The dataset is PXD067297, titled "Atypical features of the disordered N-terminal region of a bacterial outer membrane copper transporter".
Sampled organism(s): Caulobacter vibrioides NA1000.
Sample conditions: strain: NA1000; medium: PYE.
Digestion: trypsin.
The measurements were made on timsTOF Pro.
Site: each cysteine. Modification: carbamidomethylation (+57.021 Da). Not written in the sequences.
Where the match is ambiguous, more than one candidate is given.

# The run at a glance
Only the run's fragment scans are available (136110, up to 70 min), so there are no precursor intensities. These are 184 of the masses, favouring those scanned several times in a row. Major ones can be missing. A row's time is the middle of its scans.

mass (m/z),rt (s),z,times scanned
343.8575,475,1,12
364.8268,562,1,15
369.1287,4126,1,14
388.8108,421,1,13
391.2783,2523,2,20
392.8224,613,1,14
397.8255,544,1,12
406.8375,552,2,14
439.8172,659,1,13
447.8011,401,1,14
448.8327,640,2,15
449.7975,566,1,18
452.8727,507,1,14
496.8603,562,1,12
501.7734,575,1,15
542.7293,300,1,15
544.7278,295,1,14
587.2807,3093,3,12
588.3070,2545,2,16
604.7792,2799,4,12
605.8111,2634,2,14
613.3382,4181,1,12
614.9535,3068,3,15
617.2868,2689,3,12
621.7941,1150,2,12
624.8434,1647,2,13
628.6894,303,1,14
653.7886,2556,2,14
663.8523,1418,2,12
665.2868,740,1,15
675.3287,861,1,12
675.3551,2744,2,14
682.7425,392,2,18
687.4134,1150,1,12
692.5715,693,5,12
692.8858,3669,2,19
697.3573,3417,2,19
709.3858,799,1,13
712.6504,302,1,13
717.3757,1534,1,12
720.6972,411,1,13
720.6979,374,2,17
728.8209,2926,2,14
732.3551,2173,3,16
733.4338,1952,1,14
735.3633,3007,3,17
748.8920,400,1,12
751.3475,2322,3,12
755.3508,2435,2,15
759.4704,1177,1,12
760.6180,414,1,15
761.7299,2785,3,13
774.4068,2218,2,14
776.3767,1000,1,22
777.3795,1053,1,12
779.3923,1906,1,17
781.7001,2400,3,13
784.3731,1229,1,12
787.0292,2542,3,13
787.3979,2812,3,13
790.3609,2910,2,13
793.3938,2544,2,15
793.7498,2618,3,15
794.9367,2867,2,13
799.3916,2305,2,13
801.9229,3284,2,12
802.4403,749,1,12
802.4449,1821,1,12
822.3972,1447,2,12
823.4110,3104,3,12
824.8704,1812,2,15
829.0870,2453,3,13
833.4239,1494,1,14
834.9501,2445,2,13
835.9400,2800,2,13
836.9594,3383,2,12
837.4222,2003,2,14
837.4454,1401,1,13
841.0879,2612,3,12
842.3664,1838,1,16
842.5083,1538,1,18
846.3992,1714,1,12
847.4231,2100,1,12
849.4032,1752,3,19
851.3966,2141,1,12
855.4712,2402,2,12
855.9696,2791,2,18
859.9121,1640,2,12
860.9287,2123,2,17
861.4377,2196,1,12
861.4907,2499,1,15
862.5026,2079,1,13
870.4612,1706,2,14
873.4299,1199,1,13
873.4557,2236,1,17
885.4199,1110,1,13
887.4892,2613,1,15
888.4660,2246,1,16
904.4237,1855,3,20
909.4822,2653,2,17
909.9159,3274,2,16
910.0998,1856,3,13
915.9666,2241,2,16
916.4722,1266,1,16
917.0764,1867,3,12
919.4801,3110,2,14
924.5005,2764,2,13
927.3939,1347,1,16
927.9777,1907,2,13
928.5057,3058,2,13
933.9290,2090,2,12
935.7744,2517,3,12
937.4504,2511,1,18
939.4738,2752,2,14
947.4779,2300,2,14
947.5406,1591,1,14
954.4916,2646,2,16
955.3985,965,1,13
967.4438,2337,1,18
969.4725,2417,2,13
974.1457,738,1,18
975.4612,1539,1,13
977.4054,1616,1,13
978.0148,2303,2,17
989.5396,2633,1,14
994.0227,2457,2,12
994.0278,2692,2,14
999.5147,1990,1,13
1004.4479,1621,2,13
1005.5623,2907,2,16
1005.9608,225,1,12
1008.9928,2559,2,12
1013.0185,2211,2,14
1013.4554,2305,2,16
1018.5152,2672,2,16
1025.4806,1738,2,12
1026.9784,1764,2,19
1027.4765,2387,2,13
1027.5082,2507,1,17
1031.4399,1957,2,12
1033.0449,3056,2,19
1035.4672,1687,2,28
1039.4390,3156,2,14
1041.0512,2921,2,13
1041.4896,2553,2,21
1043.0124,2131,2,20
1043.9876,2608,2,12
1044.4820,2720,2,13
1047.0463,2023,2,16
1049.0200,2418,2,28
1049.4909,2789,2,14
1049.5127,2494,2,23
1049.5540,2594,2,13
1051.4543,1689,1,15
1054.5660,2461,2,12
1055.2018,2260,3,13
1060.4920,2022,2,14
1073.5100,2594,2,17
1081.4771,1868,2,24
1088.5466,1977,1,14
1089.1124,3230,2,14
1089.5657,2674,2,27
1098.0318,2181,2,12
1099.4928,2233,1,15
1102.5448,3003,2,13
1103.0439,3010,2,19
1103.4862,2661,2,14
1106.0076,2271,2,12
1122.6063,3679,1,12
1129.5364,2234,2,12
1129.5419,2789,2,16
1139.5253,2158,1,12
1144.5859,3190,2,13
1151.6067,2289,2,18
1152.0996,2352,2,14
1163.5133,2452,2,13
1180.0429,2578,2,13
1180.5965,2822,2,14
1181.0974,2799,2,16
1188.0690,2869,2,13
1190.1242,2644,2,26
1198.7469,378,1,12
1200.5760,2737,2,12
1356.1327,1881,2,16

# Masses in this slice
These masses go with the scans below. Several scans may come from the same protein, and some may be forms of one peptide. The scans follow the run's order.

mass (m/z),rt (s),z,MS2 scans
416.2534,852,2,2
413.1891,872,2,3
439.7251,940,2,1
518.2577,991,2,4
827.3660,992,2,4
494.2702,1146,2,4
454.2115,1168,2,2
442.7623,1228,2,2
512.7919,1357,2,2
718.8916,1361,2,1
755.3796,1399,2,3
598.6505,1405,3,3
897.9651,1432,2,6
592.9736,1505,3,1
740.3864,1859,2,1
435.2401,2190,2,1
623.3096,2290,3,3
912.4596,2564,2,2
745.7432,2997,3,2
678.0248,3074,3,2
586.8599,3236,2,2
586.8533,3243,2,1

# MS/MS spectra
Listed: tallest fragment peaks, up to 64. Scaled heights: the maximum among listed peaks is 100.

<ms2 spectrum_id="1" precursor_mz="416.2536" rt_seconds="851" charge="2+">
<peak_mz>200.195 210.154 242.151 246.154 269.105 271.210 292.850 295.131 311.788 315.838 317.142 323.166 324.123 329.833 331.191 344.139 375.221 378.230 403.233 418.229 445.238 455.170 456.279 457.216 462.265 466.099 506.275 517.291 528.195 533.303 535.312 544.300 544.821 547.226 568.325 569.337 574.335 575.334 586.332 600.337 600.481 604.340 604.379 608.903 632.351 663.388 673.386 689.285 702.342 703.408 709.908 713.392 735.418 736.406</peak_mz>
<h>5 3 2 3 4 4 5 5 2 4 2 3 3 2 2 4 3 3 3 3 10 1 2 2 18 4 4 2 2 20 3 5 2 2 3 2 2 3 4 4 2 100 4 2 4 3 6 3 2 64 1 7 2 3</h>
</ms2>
Assigned peaks: 242.151 internal-VAA, 271.210 a3, 317.142 internal-AASS, 445.238 y4-NH3, 462.265 y4, 533.303 y5, 586.332 y6-H2O, 604.340 y6, 703.408 y7
Interpretation: KVAASSLR
Est. probability: 99%
From: Elongation factor P (efp, B8H1A0)

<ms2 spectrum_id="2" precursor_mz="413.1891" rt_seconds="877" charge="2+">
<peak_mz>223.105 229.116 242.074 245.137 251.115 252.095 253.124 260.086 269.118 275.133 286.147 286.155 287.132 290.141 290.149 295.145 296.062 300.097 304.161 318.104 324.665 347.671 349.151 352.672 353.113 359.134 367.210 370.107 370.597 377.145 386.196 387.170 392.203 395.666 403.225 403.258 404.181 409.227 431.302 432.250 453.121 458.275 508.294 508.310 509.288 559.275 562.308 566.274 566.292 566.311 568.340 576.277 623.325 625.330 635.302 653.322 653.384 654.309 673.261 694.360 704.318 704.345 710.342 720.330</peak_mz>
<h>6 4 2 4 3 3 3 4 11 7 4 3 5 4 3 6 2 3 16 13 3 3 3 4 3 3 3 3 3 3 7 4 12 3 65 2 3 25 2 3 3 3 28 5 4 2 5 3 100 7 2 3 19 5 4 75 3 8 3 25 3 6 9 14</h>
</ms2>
Assigned peaks: 229.116 internal-VE, 242.074 b3-H2O, 260.086 b3, 275.133 y4-NH3²⁺, 287.132 y2-NH3, 304.161 y2, 403.225 y3, 404.181 parent-H2O²⁺, 566.292 y4, 653.322 y5, 710.342 y6
Interpretation: DGSYVER
Est. probability: 99%
From: Elongation factor P (efp, B8H1A0)

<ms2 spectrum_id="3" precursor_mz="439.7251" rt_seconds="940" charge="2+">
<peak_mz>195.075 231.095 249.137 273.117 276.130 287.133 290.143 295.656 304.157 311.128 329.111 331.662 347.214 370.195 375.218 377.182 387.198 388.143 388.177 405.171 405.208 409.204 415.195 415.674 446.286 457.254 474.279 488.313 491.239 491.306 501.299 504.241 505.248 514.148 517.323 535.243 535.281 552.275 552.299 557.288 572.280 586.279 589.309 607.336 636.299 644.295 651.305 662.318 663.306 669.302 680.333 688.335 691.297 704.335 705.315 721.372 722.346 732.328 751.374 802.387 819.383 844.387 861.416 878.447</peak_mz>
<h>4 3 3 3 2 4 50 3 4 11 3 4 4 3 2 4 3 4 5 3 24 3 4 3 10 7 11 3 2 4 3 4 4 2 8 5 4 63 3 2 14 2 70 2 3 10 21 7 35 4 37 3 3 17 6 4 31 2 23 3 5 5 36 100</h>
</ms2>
Assigned peaks: 273.117 y2-NH3, 290.143 y2, 347.214 a3, 375.218 b3, 388.143 y3-NH3, 405.171 y3, 446.286 a4, 457.254 b4-NH3, 474.279 b4, 504.241 y4, 572.280 b5-NH3, 589.309 b5, 651.305 y5, 704.335 b6, 705.315 y6-NH3, 722.346 y6, 878.447 parent
Interpretation: RAFVDDR
Est. probability: 99%
From: Elongation factor P (efp, B8H1A0)

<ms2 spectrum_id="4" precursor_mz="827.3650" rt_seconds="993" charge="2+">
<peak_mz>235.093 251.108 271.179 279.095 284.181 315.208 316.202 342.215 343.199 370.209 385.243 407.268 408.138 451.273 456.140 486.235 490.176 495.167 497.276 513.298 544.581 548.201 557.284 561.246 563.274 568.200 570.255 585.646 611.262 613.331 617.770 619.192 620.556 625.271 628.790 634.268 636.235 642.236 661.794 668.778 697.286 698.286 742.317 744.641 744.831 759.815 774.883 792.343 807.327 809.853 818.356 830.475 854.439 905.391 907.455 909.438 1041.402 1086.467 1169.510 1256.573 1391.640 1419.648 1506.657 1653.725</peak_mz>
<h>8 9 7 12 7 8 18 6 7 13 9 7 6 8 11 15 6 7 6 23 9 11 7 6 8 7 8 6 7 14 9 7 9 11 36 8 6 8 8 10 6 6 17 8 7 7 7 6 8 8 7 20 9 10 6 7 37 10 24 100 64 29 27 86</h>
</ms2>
Assigned peaks: 235.093 y2, 342.215 a4, 370.209 b4, 408.138 internal-EDY, 495.167 y4-H2O, 613.331 b6, 628.790 b13²⁺, 642.236 y5, 698.286 y13-NH3²⁺, 742.317 y14²⁺, 744.831 b15-H2O²⁺, 818.356 parent-H2O²⁺, 854.439 b9, 907.455 b10-H2O, 1041.402 y10, 1169.510 y11, 1256.573 b13, 1391.640 a14, 1419.648 b14, 1506.657 b15, 1653.725 parent
Interpretation: AVAQDKPGSASEDYSE
Est. probability: 99%
From: N-acyl-L-amino acid amidohydrolase (CCNA_02900, A0A0H3CBR1)

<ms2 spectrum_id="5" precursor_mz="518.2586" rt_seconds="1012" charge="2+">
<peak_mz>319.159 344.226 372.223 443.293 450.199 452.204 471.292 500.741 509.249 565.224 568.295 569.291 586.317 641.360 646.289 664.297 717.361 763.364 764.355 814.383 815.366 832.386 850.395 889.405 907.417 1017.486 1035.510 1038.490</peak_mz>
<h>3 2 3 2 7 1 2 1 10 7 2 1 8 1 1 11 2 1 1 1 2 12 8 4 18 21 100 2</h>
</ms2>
Assigned peaks: 319.159 y3, 344.226 a4, 372.223 b4, 450.199 y4, 471.292 b5, 509.249 parent-H2O²⁺, 565.224 y5, 569.291 b6-NH3, 586.317 b6, 646.289 y6-H2O, 664.297 y6, 717.361 b7, 763.364 y7, 814.383 b8-H2O, 815.366 b8-NH3, 832.386 b8, 850.395 y8, 889.405 b9, 907.417 y9, 1035.510 parent
Interpretation: KGSVVDMDGK
Est. probability: 99%
From: Elongation factor P (efp, B8H1A0)

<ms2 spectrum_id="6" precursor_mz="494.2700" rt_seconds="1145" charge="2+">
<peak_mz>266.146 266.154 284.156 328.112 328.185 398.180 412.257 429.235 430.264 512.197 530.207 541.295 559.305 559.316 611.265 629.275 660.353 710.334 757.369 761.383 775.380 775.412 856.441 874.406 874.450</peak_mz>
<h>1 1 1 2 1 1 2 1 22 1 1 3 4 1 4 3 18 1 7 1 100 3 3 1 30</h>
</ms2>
Assigned peaks: 328.185 b3, 412.257 y4-H2O, 429.235 b4, 430.264 y4, 541.295 y5-H2O, 559.305 y5, 660.353 y6, 757.369 y7-H2O, 775.380 y7, 856.441 y8-H2O, 874.450 y8
Interpretation: IVDTEPSVK
Est. probability: 99%
From: Elongation factor P (efp, B8H1A0)

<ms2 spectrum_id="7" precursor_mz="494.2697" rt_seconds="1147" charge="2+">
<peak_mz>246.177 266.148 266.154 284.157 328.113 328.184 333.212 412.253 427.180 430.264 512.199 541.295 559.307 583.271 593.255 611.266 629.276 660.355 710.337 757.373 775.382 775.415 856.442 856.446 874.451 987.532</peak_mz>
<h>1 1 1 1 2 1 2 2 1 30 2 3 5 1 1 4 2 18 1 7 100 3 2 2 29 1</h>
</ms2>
Same precursor as scan 6 and at about the same time. Recurring here: scan 6's b3, y4, y5, y6, y7 and y8.
Assigned peaks: 246.177 y2, 266.148 internal-PSV-H2O, 284.157 internal-PSV, 328.184 b3, 333.212 y3, 412.253 y4-H2O, 430.264 y4, 541.295 y5-H2O, 559.307 y5, 660.355 y6, 757.373 y7-H2O, 775.382 y7, 856.442 y8-H2O, 874.451 y8, 987.532 parent
Interpretation: IVDTEPSVK
Est. probability: 99%
From: Elongation factor P (efp, B8H1A0)

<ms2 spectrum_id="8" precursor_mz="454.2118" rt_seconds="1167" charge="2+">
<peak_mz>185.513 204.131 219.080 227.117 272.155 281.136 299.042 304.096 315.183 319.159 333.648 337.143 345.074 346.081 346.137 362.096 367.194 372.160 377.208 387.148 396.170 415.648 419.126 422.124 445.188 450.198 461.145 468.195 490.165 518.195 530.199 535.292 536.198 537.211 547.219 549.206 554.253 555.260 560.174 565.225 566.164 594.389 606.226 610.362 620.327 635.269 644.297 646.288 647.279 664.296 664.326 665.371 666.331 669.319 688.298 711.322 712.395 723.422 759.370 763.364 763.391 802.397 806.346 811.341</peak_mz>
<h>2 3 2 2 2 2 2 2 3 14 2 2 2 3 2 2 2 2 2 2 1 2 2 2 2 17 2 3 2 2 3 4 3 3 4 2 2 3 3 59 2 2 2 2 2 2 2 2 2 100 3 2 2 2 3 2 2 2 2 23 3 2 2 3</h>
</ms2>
Against scan 5, this peptide measures about 128.09 Da lighter. The peaks in common include that scan's y3, y4, y5, y6 and y7.
Assigned peaks: 204.131 y2, 304.096 internal-MDG, 319.159 y3, 450.198 y4, 547.219 y5-H2O, 565.225 y5, 646.288 y6-H2O, 647.279 y6-NH3, 664.296 y6, 763.364 y7
Interpretation: GSVVDMDGK
Est. probability: 99%
From: Elongation factor P (efp, B8H1A0)

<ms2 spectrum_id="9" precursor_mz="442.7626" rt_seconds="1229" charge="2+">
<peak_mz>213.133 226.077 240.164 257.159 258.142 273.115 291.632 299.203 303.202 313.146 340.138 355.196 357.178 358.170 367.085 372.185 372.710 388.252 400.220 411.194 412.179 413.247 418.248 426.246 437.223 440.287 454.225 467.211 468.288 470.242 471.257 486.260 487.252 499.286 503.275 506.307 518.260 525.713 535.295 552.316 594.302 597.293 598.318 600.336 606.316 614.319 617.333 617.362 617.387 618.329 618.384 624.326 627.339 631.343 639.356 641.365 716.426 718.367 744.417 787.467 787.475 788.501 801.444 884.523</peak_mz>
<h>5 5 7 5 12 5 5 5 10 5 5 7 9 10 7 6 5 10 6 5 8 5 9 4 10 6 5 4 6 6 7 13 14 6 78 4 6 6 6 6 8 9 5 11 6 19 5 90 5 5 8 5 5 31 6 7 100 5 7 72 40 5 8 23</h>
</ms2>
Assigned peaks: 303.202 y3, 358.170 internal-SNGV, 372.185 internal-LSNG, 400.220 y4-NH3, 440.287 a5, 468.288 b5, 486.260 y5-H2O, 487.252 y5-NH3, 600.336 y6-NH3, 617.362 y6, 639.356 b7, 716.426 y7, 787.467 y8, 884.523 parent
Interpretation: PAVLSNGVK
Est. probability: 99%
From: Elongation factor P (efp, B8H1A0)

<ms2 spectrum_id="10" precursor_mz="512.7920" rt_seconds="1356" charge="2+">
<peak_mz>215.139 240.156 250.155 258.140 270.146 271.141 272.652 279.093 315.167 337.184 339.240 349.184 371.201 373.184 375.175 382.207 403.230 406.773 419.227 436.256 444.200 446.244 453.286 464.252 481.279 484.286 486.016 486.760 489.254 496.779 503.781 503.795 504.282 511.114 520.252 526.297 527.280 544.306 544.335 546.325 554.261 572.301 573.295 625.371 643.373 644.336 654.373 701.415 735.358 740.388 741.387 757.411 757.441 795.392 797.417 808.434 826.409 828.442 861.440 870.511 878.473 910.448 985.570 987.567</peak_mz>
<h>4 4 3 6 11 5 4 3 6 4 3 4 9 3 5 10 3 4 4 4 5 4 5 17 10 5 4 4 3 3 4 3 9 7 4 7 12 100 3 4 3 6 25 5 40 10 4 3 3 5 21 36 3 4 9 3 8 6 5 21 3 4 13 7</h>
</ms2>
Assigned peaks: 250.155 b3-H2O, 258.140 y2-NH3, 270.146 internal-PAT, 382.207 b4, 464.252 b5-NH3, 481.279 b5, 484.286 y9²⁺, 503.781 parent-H2O²⁺, 504.282 parent-NH3²⁺, 526.297 y5-H2O, 527.280 y5-NH3, 544.306 y5, 625.371 y6-H2O, 643.373 y6, 740.388 y7-NH3, 757.411 y7, 861.440 b9-NH3, 870.511 y8, 878.473 b9
Interpretation: GPLNVPATQK
Est. probability: 99%
From: N-acyl-L-amino acid amidohydrolase (CCNA_02900, A0A0H3CBR1)

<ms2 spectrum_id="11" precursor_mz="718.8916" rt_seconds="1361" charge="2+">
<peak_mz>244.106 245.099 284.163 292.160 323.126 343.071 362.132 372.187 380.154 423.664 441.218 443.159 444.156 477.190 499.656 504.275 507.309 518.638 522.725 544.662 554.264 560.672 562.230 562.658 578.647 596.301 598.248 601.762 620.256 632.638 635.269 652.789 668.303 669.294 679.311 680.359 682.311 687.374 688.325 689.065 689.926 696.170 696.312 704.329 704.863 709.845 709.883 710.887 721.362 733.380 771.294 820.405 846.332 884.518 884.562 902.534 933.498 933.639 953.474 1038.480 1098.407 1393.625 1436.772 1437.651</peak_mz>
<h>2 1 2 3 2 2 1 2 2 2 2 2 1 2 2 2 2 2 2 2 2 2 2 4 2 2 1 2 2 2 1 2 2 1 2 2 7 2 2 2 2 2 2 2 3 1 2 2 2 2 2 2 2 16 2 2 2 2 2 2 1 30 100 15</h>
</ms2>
Assigned peaks: 504.275 y5, 596.301 b12²⁺, 704.329 b7-NH3, 709.883 parent-H2O²⁺, 820.405 b8, 884.518 y9, 933.498 b9, 1436.772 parent
Interpretation: SSSYKPAVLSNGVK
Est. probability: 55%
From: Elongation factor P (efp, B8H1A0), if the peptide is right

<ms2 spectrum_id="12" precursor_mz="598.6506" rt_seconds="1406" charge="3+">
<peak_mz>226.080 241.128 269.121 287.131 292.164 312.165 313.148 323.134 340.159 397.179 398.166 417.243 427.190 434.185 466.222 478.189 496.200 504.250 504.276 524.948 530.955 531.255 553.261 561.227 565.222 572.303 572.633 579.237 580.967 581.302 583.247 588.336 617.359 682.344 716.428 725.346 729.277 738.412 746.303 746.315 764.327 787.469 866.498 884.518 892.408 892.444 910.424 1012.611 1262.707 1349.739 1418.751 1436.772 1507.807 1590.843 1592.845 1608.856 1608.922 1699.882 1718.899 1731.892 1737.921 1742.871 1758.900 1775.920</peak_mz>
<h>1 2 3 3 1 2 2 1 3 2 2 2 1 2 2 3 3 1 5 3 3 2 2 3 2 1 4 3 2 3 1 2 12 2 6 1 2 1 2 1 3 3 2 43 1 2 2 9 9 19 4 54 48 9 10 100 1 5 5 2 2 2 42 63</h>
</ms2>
Compared with scan 9, the neutral mass is about 909.42 Da heavier. The peaks in common include that scan's y6, y7 and y8.
Assigned peaks: 269.121 b3-H2O, 287.131 b3, 292.164 internal-YK, 340.159 b4-H2O, 417.243 y4, 427.190 b5-H2O, 504.276 y5, 588.336 y11²⁺, 617.359 y6, 716.428 y7, 787.469 y8, 884.518 y9, 892.408 b9-H2O, 910.424 b9, 1012.611 y10, 1262.707 y12, 1349.739 y13, 1418.751 y14-H2O, 1436.772 y14, 1507.807 y15, 1590.843 y16-H2O, 1608.856 y16, 1718.899 y17-H2O
Interpretation: GQTASSSYKPAVLSNGVK
Est. probability: 99%
From: Elongation factor P (efp, B8H1A0)

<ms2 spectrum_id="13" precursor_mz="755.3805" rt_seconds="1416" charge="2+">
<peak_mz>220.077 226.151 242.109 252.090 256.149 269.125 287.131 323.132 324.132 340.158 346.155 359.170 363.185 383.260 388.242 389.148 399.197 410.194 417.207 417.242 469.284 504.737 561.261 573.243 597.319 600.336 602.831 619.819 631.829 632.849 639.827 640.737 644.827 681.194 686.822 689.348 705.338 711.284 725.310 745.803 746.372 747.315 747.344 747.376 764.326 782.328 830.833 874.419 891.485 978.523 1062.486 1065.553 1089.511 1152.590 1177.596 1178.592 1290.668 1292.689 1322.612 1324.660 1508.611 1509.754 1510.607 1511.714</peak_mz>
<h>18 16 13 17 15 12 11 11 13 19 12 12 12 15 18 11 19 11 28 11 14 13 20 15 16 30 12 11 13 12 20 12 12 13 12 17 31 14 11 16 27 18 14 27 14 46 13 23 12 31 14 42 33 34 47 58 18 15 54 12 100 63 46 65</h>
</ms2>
Compared with scan 12, this peptide measures about 284.18 Da lighter. The peaks in common include scan 12's b3. Shifted by that mass: that scan's y9 to 600.336 (y6 here), y12 to 978.523 (y9 here), y13 to 1065.553 (y10 here), y14 to 1152.590 (y11 here), y16 to 1324.660 (y13 here).
Assigned peaks: 269.125 b3-H2O, 287.131 b3, 340.158 b4-H2O, 600.336 y6, 689.348 b14²⁺, 746.372 parent-H2O²⁺, 764.326 b8-H2O, 782.328 b8, 891.485 y8, 978.523 y9, 1065.553 y10, 1152.590 y11, 1177.596 b12, 1178.592 b12+i, 1290.668 b13, 1324.660 y13, 1509.754 parent
Interpretation: GQTASSSYKPAVLSN
Est. probability: 99%
From: Elongation factor P (efp, B8H1A0)

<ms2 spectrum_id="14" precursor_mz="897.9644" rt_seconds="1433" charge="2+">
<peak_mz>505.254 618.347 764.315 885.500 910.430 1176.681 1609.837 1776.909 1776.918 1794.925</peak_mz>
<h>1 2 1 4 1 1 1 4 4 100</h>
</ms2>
Relative to scan 12, this peptide measures about 0.98 Da heavier. Recurring here: that scan's b9. Moved by the same mass: scan 12's y5 to 505.254, y6 to 618.347, y9 to 885.500, y16 to 1609.837.
Assigned peaks: 505.254 y5, 618.347 y6, 764.315 b8-H2O, 885.500 y9, 910.430 b9, 1176.681 y11, 1609.837 y16, 1794.925 parent
Interpretation: GQTASSSYKPAVLSN[+0.9840]GVK
Est. probability: 80%
From: Elongation factor P (efp, B8H1A0), if the peptide is right

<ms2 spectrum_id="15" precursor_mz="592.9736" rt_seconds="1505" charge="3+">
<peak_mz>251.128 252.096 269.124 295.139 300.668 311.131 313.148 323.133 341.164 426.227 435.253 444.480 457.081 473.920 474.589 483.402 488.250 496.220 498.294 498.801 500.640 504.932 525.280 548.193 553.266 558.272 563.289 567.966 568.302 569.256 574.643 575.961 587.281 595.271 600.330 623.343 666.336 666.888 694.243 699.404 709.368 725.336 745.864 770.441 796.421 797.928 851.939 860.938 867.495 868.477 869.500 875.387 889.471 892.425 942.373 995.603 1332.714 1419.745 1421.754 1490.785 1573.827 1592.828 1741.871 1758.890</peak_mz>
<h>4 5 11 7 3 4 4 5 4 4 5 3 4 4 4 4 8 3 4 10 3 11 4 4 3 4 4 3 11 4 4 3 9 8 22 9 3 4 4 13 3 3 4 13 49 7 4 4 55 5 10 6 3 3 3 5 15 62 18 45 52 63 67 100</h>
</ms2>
Against scan 12, the neutral mass is about 17.03 Da lighter. Moved by the same mass: that scan's y6 to 600.330, y7 to 699.404, y8 to 770.441, y9 to 867.495, y13 to 1332.714.
Assigned peaks: 269.124 b3-H2O, 300.668 y6²⁺, 498.294 y10²⁺, 600.330 y6, 623.343 y12²⁺, 699.404 y7, 770.441 y8, 796.421 y16²⁺, 851.939 y17-NH3²⁺, 867.495 y9, 892.425 b9-H2O, 1332.714 y13, 1419.745 y14, 1490.785 y15, 1573.827 y16-H2O
Interpretation: GQTASSSYKPAVLSN[-17.0265]GVK
Est. probability: 70%
From: Elongation factor P (efp, B8H1A0), if the peptide is right

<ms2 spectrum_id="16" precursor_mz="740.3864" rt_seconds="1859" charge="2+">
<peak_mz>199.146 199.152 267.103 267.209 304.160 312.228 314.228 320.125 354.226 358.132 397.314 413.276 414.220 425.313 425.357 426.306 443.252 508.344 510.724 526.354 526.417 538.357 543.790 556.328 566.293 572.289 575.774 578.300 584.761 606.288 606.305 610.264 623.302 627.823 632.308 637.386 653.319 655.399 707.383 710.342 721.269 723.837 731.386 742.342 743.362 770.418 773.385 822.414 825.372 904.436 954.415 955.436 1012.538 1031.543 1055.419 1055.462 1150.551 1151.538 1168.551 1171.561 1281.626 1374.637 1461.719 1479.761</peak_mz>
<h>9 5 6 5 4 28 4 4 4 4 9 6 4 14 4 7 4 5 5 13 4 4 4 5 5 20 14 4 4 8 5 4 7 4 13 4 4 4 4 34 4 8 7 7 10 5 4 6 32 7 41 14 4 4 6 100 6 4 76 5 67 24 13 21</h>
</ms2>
Against scan 2, this peptide measures about 654.39 Da heavier. The peaks in common include scan 2's y2, y4, y5 and y6.
Assigned peaks: 199.146 b2, 304.160 y2, 312.228 b3, 397.314 a4, 425.313 b4, 508.344 b5-H2O, 526.354 b5, 566.293 y4, 575.774 y10-H2O²⁺, 632.308 y11-H2O²⁺, 637.386 b6-H2O, 653.319 y5, 655.399 b6, 710.342 y6, 731.386 parent-H2O²⁺, 770.418 b7, 825.372 y7, 954.415 y8, 1055.462 y9, 1150.551 y10-H2O, 1151.538 y10-NH3, 1168.551 y10, 1281.626 y11, 1479.761 parent
Interpretation: VVILTEDGSYVER
Est. probability: 99%
From: Elongation factor P (efp, B8H1A0)

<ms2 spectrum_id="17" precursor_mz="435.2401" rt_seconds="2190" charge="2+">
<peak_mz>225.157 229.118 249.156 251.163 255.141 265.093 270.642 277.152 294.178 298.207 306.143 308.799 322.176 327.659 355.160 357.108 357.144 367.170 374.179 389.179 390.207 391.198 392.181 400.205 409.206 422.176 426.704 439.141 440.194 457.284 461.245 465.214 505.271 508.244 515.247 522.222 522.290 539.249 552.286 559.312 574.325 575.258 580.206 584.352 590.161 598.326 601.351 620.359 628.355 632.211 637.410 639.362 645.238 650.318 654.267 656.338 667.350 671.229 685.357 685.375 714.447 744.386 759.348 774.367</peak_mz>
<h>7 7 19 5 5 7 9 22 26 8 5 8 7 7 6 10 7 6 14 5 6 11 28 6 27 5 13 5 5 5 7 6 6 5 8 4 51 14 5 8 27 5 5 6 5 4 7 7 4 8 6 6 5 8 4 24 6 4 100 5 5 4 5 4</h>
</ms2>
Assigned peaks: 229.118 internal-ID, 277.152 y2-NH3, 294.178 y2, 391.198 y3-H2O, 392.181 y3-NH3, 409.206 y3, 505.271 y4-NH3, 522.290 y4, 539.249 internal-YIDF, 667.350 y5-H2O, 685.357 y5
Interpretation: ALYIDFK
Est. probability: 90%
From: DUF1697 domain-containing protein (CCNA_02193, A0A0H3C982)

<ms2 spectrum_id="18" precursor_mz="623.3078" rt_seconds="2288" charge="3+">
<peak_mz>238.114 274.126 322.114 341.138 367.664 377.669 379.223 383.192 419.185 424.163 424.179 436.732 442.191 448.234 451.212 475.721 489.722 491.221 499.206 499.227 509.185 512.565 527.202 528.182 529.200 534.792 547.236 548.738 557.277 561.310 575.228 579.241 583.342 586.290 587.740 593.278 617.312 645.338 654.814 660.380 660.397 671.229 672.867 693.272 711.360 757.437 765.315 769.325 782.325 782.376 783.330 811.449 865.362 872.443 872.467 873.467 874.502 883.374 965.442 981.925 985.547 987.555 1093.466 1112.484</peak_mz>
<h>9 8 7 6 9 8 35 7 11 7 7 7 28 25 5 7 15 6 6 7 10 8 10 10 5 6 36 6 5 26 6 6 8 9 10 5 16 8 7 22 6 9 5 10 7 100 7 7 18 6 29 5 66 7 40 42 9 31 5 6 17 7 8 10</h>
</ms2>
Assigned peaks: 379.223 y7²⁺, 436.732 y8²⁺, 442.191 b10²⁺, 448.234 y4, 489.722 b11-H2O²⁺, 499.206 a6, 509.185 b6-H2O, 527.202 b6, 534.792 y10-H2O²⁺, 547.236 b12-H2O²⁺, 561.310 y5, 617.312 parent-H2O³⁺, 660.380 y6, 693.272 b8-H2O, 757.437 y7, 782.325 b9, 865.362 b10-H2O, 872.467 y8, 873.467 y8+i, 883.374 b10, 985.547 y9, 1093.466 b12-H2O
Interpretation: GGHGSMPSATIDPVLMAAR
Est. probability: 90%
From: N-acyl-L-amino acid amidohydrolase (CCNA_02900, A0A0H3CBR1)

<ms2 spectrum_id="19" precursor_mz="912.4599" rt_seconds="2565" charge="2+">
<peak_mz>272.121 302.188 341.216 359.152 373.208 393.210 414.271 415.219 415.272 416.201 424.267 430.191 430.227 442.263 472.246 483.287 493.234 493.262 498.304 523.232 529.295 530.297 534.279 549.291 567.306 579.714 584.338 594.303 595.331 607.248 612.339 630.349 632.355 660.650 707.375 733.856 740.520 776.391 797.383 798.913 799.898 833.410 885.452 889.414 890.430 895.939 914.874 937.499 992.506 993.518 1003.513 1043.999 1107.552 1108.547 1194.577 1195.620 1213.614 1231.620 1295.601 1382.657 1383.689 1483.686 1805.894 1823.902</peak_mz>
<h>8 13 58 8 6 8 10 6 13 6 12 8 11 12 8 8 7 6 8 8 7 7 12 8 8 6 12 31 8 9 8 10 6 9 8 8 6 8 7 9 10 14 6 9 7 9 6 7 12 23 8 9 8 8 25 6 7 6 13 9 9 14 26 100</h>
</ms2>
Assigned peaks: 341.216 b4, 414.271 a5, 442.263 b5, 529.295 b6, 594.303 y5, 612.339 b7-H2O, 630.349 b7, 707.375 y6, 733.856 y14-NH3²⁺, 889.414 b10, 992.506 y9, 1107.552 y10, 1108.547 y10+i, 1194.577 y11, 1295.601 y12, 1382.657 y13, 1483.686 y14, 1823.902 parent
Interpretation: AGVLTSTSDGLDITFNGR
Est. probability: 99%
From: N-acyl-L-amino acid amidohydrolase (CCNA_02900, A0A0H3CBR1)

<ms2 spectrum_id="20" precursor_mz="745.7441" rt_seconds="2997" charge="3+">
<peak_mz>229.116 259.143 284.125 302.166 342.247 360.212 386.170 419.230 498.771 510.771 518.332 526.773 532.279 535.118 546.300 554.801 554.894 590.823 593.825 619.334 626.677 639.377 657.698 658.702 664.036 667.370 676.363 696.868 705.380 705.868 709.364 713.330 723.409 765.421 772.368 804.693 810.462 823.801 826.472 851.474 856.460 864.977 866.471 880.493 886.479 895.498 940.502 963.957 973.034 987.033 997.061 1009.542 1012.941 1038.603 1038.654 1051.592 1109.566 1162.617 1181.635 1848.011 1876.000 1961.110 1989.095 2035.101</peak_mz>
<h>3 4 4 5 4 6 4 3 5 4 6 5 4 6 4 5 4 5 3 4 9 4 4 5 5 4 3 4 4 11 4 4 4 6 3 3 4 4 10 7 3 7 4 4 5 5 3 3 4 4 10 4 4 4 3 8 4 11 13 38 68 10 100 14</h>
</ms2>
Assigned peaks: 229.116 y2-H2O, 284.125 internal-PAD, 302.166 b3, 360.212 y3, 546.300 b11-H2O²⁺, 554.801 y10-H2O²⁺, 590.823 b12²⁺, 619.334 b13²⁺, 667.370 b14-NH3²⁺, 696.868 y13-NH3²⁺, 705.380 y13²⁺, 723.409 b15-H2O²⁺, 826.472 b8, 856.460 b17-NH3²⁺, 864.977 b17²⁺, 1009.542 y19-NH3²⁺, 1051.592 b20²⁺, 1162.617 b12-H2O, 1848.011 a18, 1876.000 b18, 1961.110 a19, 1989.095 b19, 2035.101 y19
Interpretation: TVTVRPATPADAGLIHQFILD
Est. probability: 45%
From: Acetyltransferase (CCNA_00407, A0A0H3C5T4), if the peptide is right

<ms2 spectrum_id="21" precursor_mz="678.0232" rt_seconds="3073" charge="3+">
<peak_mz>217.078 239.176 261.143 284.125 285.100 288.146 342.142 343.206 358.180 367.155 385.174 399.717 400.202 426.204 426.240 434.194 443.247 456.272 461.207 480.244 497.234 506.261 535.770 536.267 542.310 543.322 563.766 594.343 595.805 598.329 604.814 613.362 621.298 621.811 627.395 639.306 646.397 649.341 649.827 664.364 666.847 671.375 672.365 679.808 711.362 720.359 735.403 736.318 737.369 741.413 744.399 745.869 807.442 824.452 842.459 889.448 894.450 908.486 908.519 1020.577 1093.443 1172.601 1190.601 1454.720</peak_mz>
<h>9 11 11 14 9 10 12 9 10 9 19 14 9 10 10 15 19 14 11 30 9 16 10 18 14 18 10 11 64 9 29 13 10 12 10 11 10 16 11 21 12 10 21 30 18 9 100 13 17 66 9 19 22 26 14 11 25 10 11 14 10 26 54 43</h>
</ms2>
Assigned peaks: 284.125 internal-PAD, 443.247 b4, 480.244 y4, 542.310 b5, 595.805 y12²⁺, 664.364 y6, 735.403 y7, 737.369 y15-NH3²⁺, 741.413 b7, 745.869 y15²⁺, 824.452 b8-H2O, 842.459 b8, 894.450 y18-H2O²⁺, 1172.601 y12-H2O, 1190.601 y12
Interpretation: LLDTVQATPADTAAALFGEK
Est. probability: 90%
From: Acetyltransferase (CCNA_00407, A0A0H3C5T4)

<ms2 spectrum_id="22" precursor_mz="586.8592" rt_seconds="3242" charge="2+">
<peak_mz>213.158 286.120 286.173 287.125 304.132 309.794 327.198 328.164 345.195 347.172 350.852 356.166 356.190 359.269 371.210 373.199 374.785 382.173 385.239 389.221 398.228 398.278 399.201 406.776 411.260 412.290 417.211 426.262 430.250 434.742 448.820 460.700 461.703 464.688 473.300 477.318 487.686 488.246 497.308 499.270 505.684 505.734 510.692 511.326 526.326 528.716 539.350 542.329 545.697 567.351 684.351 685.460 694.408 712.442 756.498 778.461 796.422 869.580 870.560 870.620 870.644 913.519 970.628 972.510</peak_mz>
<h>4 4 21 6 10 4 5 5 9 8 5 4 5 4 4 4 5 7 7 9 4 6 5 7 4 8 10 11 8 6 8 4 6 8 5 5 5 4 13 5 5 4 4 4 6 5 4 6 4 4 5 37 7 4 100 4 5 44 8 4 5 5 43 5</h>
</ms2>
Assigned peaks: 213.158 internal-VL, 286.120 b3-H2O, 286.173 internal-TLA, 304.132 b3, 359.269 y3, 389.221 a4, 399.201 b4-H2O, 417.211 b4, 473.300 y4, 488.246 b5, 542.329 y10-H2O²⁺, 685.460 y6, 756.498 y7, 869.580 y8, 913.519 b9, 970.628 y9
Interpretation: AMTLAVLNVLK
Est. probability: 99%
From: N-acyl-L-amino acid amidohydrolase (CCNA_02900, A0A0H3CBR1)

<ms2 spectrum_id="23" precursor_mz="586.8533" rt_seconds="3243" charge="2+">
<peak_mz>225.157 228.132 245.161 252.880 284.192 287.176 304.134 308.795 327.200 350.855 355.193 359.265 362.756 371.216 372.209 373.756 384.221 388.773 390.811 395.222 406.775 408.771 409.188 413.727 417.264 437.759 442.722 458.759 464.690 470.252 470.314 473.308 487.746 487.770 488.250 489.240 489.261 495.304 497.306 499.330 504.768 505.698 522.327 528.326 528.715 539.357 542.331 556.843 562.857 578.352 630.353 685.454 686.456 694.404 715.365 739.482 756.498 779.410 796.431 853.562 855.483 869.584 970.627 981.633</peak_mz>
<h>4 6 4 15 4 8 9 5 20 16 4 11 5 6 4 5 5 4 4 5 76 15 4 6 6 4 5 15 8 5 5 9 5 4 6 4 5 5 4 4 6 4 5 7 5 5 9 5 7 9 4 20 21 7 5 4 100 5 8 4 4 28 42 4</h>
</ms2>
The same precursor as scan 22 and at about the same time. Recurring here: that scan's b3, b5, y3, y4, y6, y7, y8 and y9.
Assigned peaks: 304.134 b3, 359.265 y3, 470.252 b5-H2O, 473.308 y4, 488.250 b5, 542.331 y10-H2O²⁺, 578.352 parent-NH3²⁺, 685.454 y6, 739.482 y7-NH3, 756.498 y7, 796.431 b8-H2O, 869.584 y8, 970.627 y9
Interpretation: AMTLAVLNVLK
Est. probability: 99%
From: N-acyl-L-amino acid amidohydrolase (CCNA_02900, A0A0H3CBR1)

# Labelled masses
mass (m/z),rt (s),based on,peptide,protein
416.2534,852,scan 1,KVAASSLR,efp
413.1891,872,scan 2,DGSYVER,efp
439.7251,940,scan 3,RAFVDDR,efp
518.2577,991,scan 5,KGSVVDMDGK,efp
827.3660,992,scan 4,AVAQDKPGSASEDYSE,N-acyl-L-amino acid amidohydrolase (A0A0H3CBR1)
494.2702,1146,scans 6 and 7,IVDTEPSVK,efp
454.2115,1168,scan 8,GSVVDMDGK,efp
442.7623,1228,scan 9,PAVLSNGVK,efp
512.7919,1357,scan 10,GPLNVPATQK,N-acyl-L-amino acid amidohydrolase (A0A0H3CBR1)
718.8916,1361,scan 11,SSSYKPAVLSNGVK (uncertain),"efp, if the peptide is right"
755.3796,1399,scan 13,GQTASSSYKPAVLSN,efp
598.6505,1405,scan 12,GQTASSSYKPAVLSNGVK,efp
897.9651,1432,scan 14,GQTASSSYKPAVLSN[+0.9840]GVK (uncertain),"efp, if the peptide is right"
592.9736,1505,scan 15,GQTASSSYKPAVLSN[-17.0265]GVK (uncertain),"efp, if the peptide is right"
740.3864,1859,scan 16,VVILTEDGSYVER,efp
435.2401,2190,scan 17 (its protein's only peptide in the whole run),ALYIDFK,DUF1697 domain-containing protein (A0A0H3C982) (rests on one peptide)
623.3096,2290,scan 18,GGHGSMPSATIDPVLMAAR,N-acyl-L-amino acid amidohydrolase (A0A0H3CBR1)
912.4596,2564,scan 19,AGVLTSTSDGLDITFNGR,N-acyl-L-amino acid amidohydrolase (A0A0H3CBR1)
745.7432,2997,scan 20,TVTVRPATPADAGLIHQFILD (only a guess),"Acetyltransferase (A0A0H3C5T4), if the peptide is right"
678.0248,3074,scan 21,LLDTVQATPADTAAALFGEK,Acetyltransferase (A0A0H3C5T4)
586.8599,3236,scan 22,AMTLAVLNVLK,N-acyl-L-amino acid amidohydrolase (A0A0H3CBR1)
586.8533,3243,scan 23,AMTLAVLNVLK,N-acyl-L-amino acid amidohydrolase (A0A0H3CBR1)

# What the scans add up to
- Scans 1, 2, 3, 5, 6, 7, 8, 9, 12, 13 and 16: 10 peptides of Elongation factor P (efp, B8H1A0). These scans cover residues 2-19, 63-69, 134-160 and 173-185 of its 188 residues. Scans 11, 14 and 15 may belong here too.
- Scans 4, 10, 18, 19, 22 and 23: 5 peptides of N-acyl-L-amino acid amidohydrolase (CCNA_02900, A0A0H3CBR1). These scans cover residues 21-30, 214-250, 359-374 and 427-437 of its 437 residues.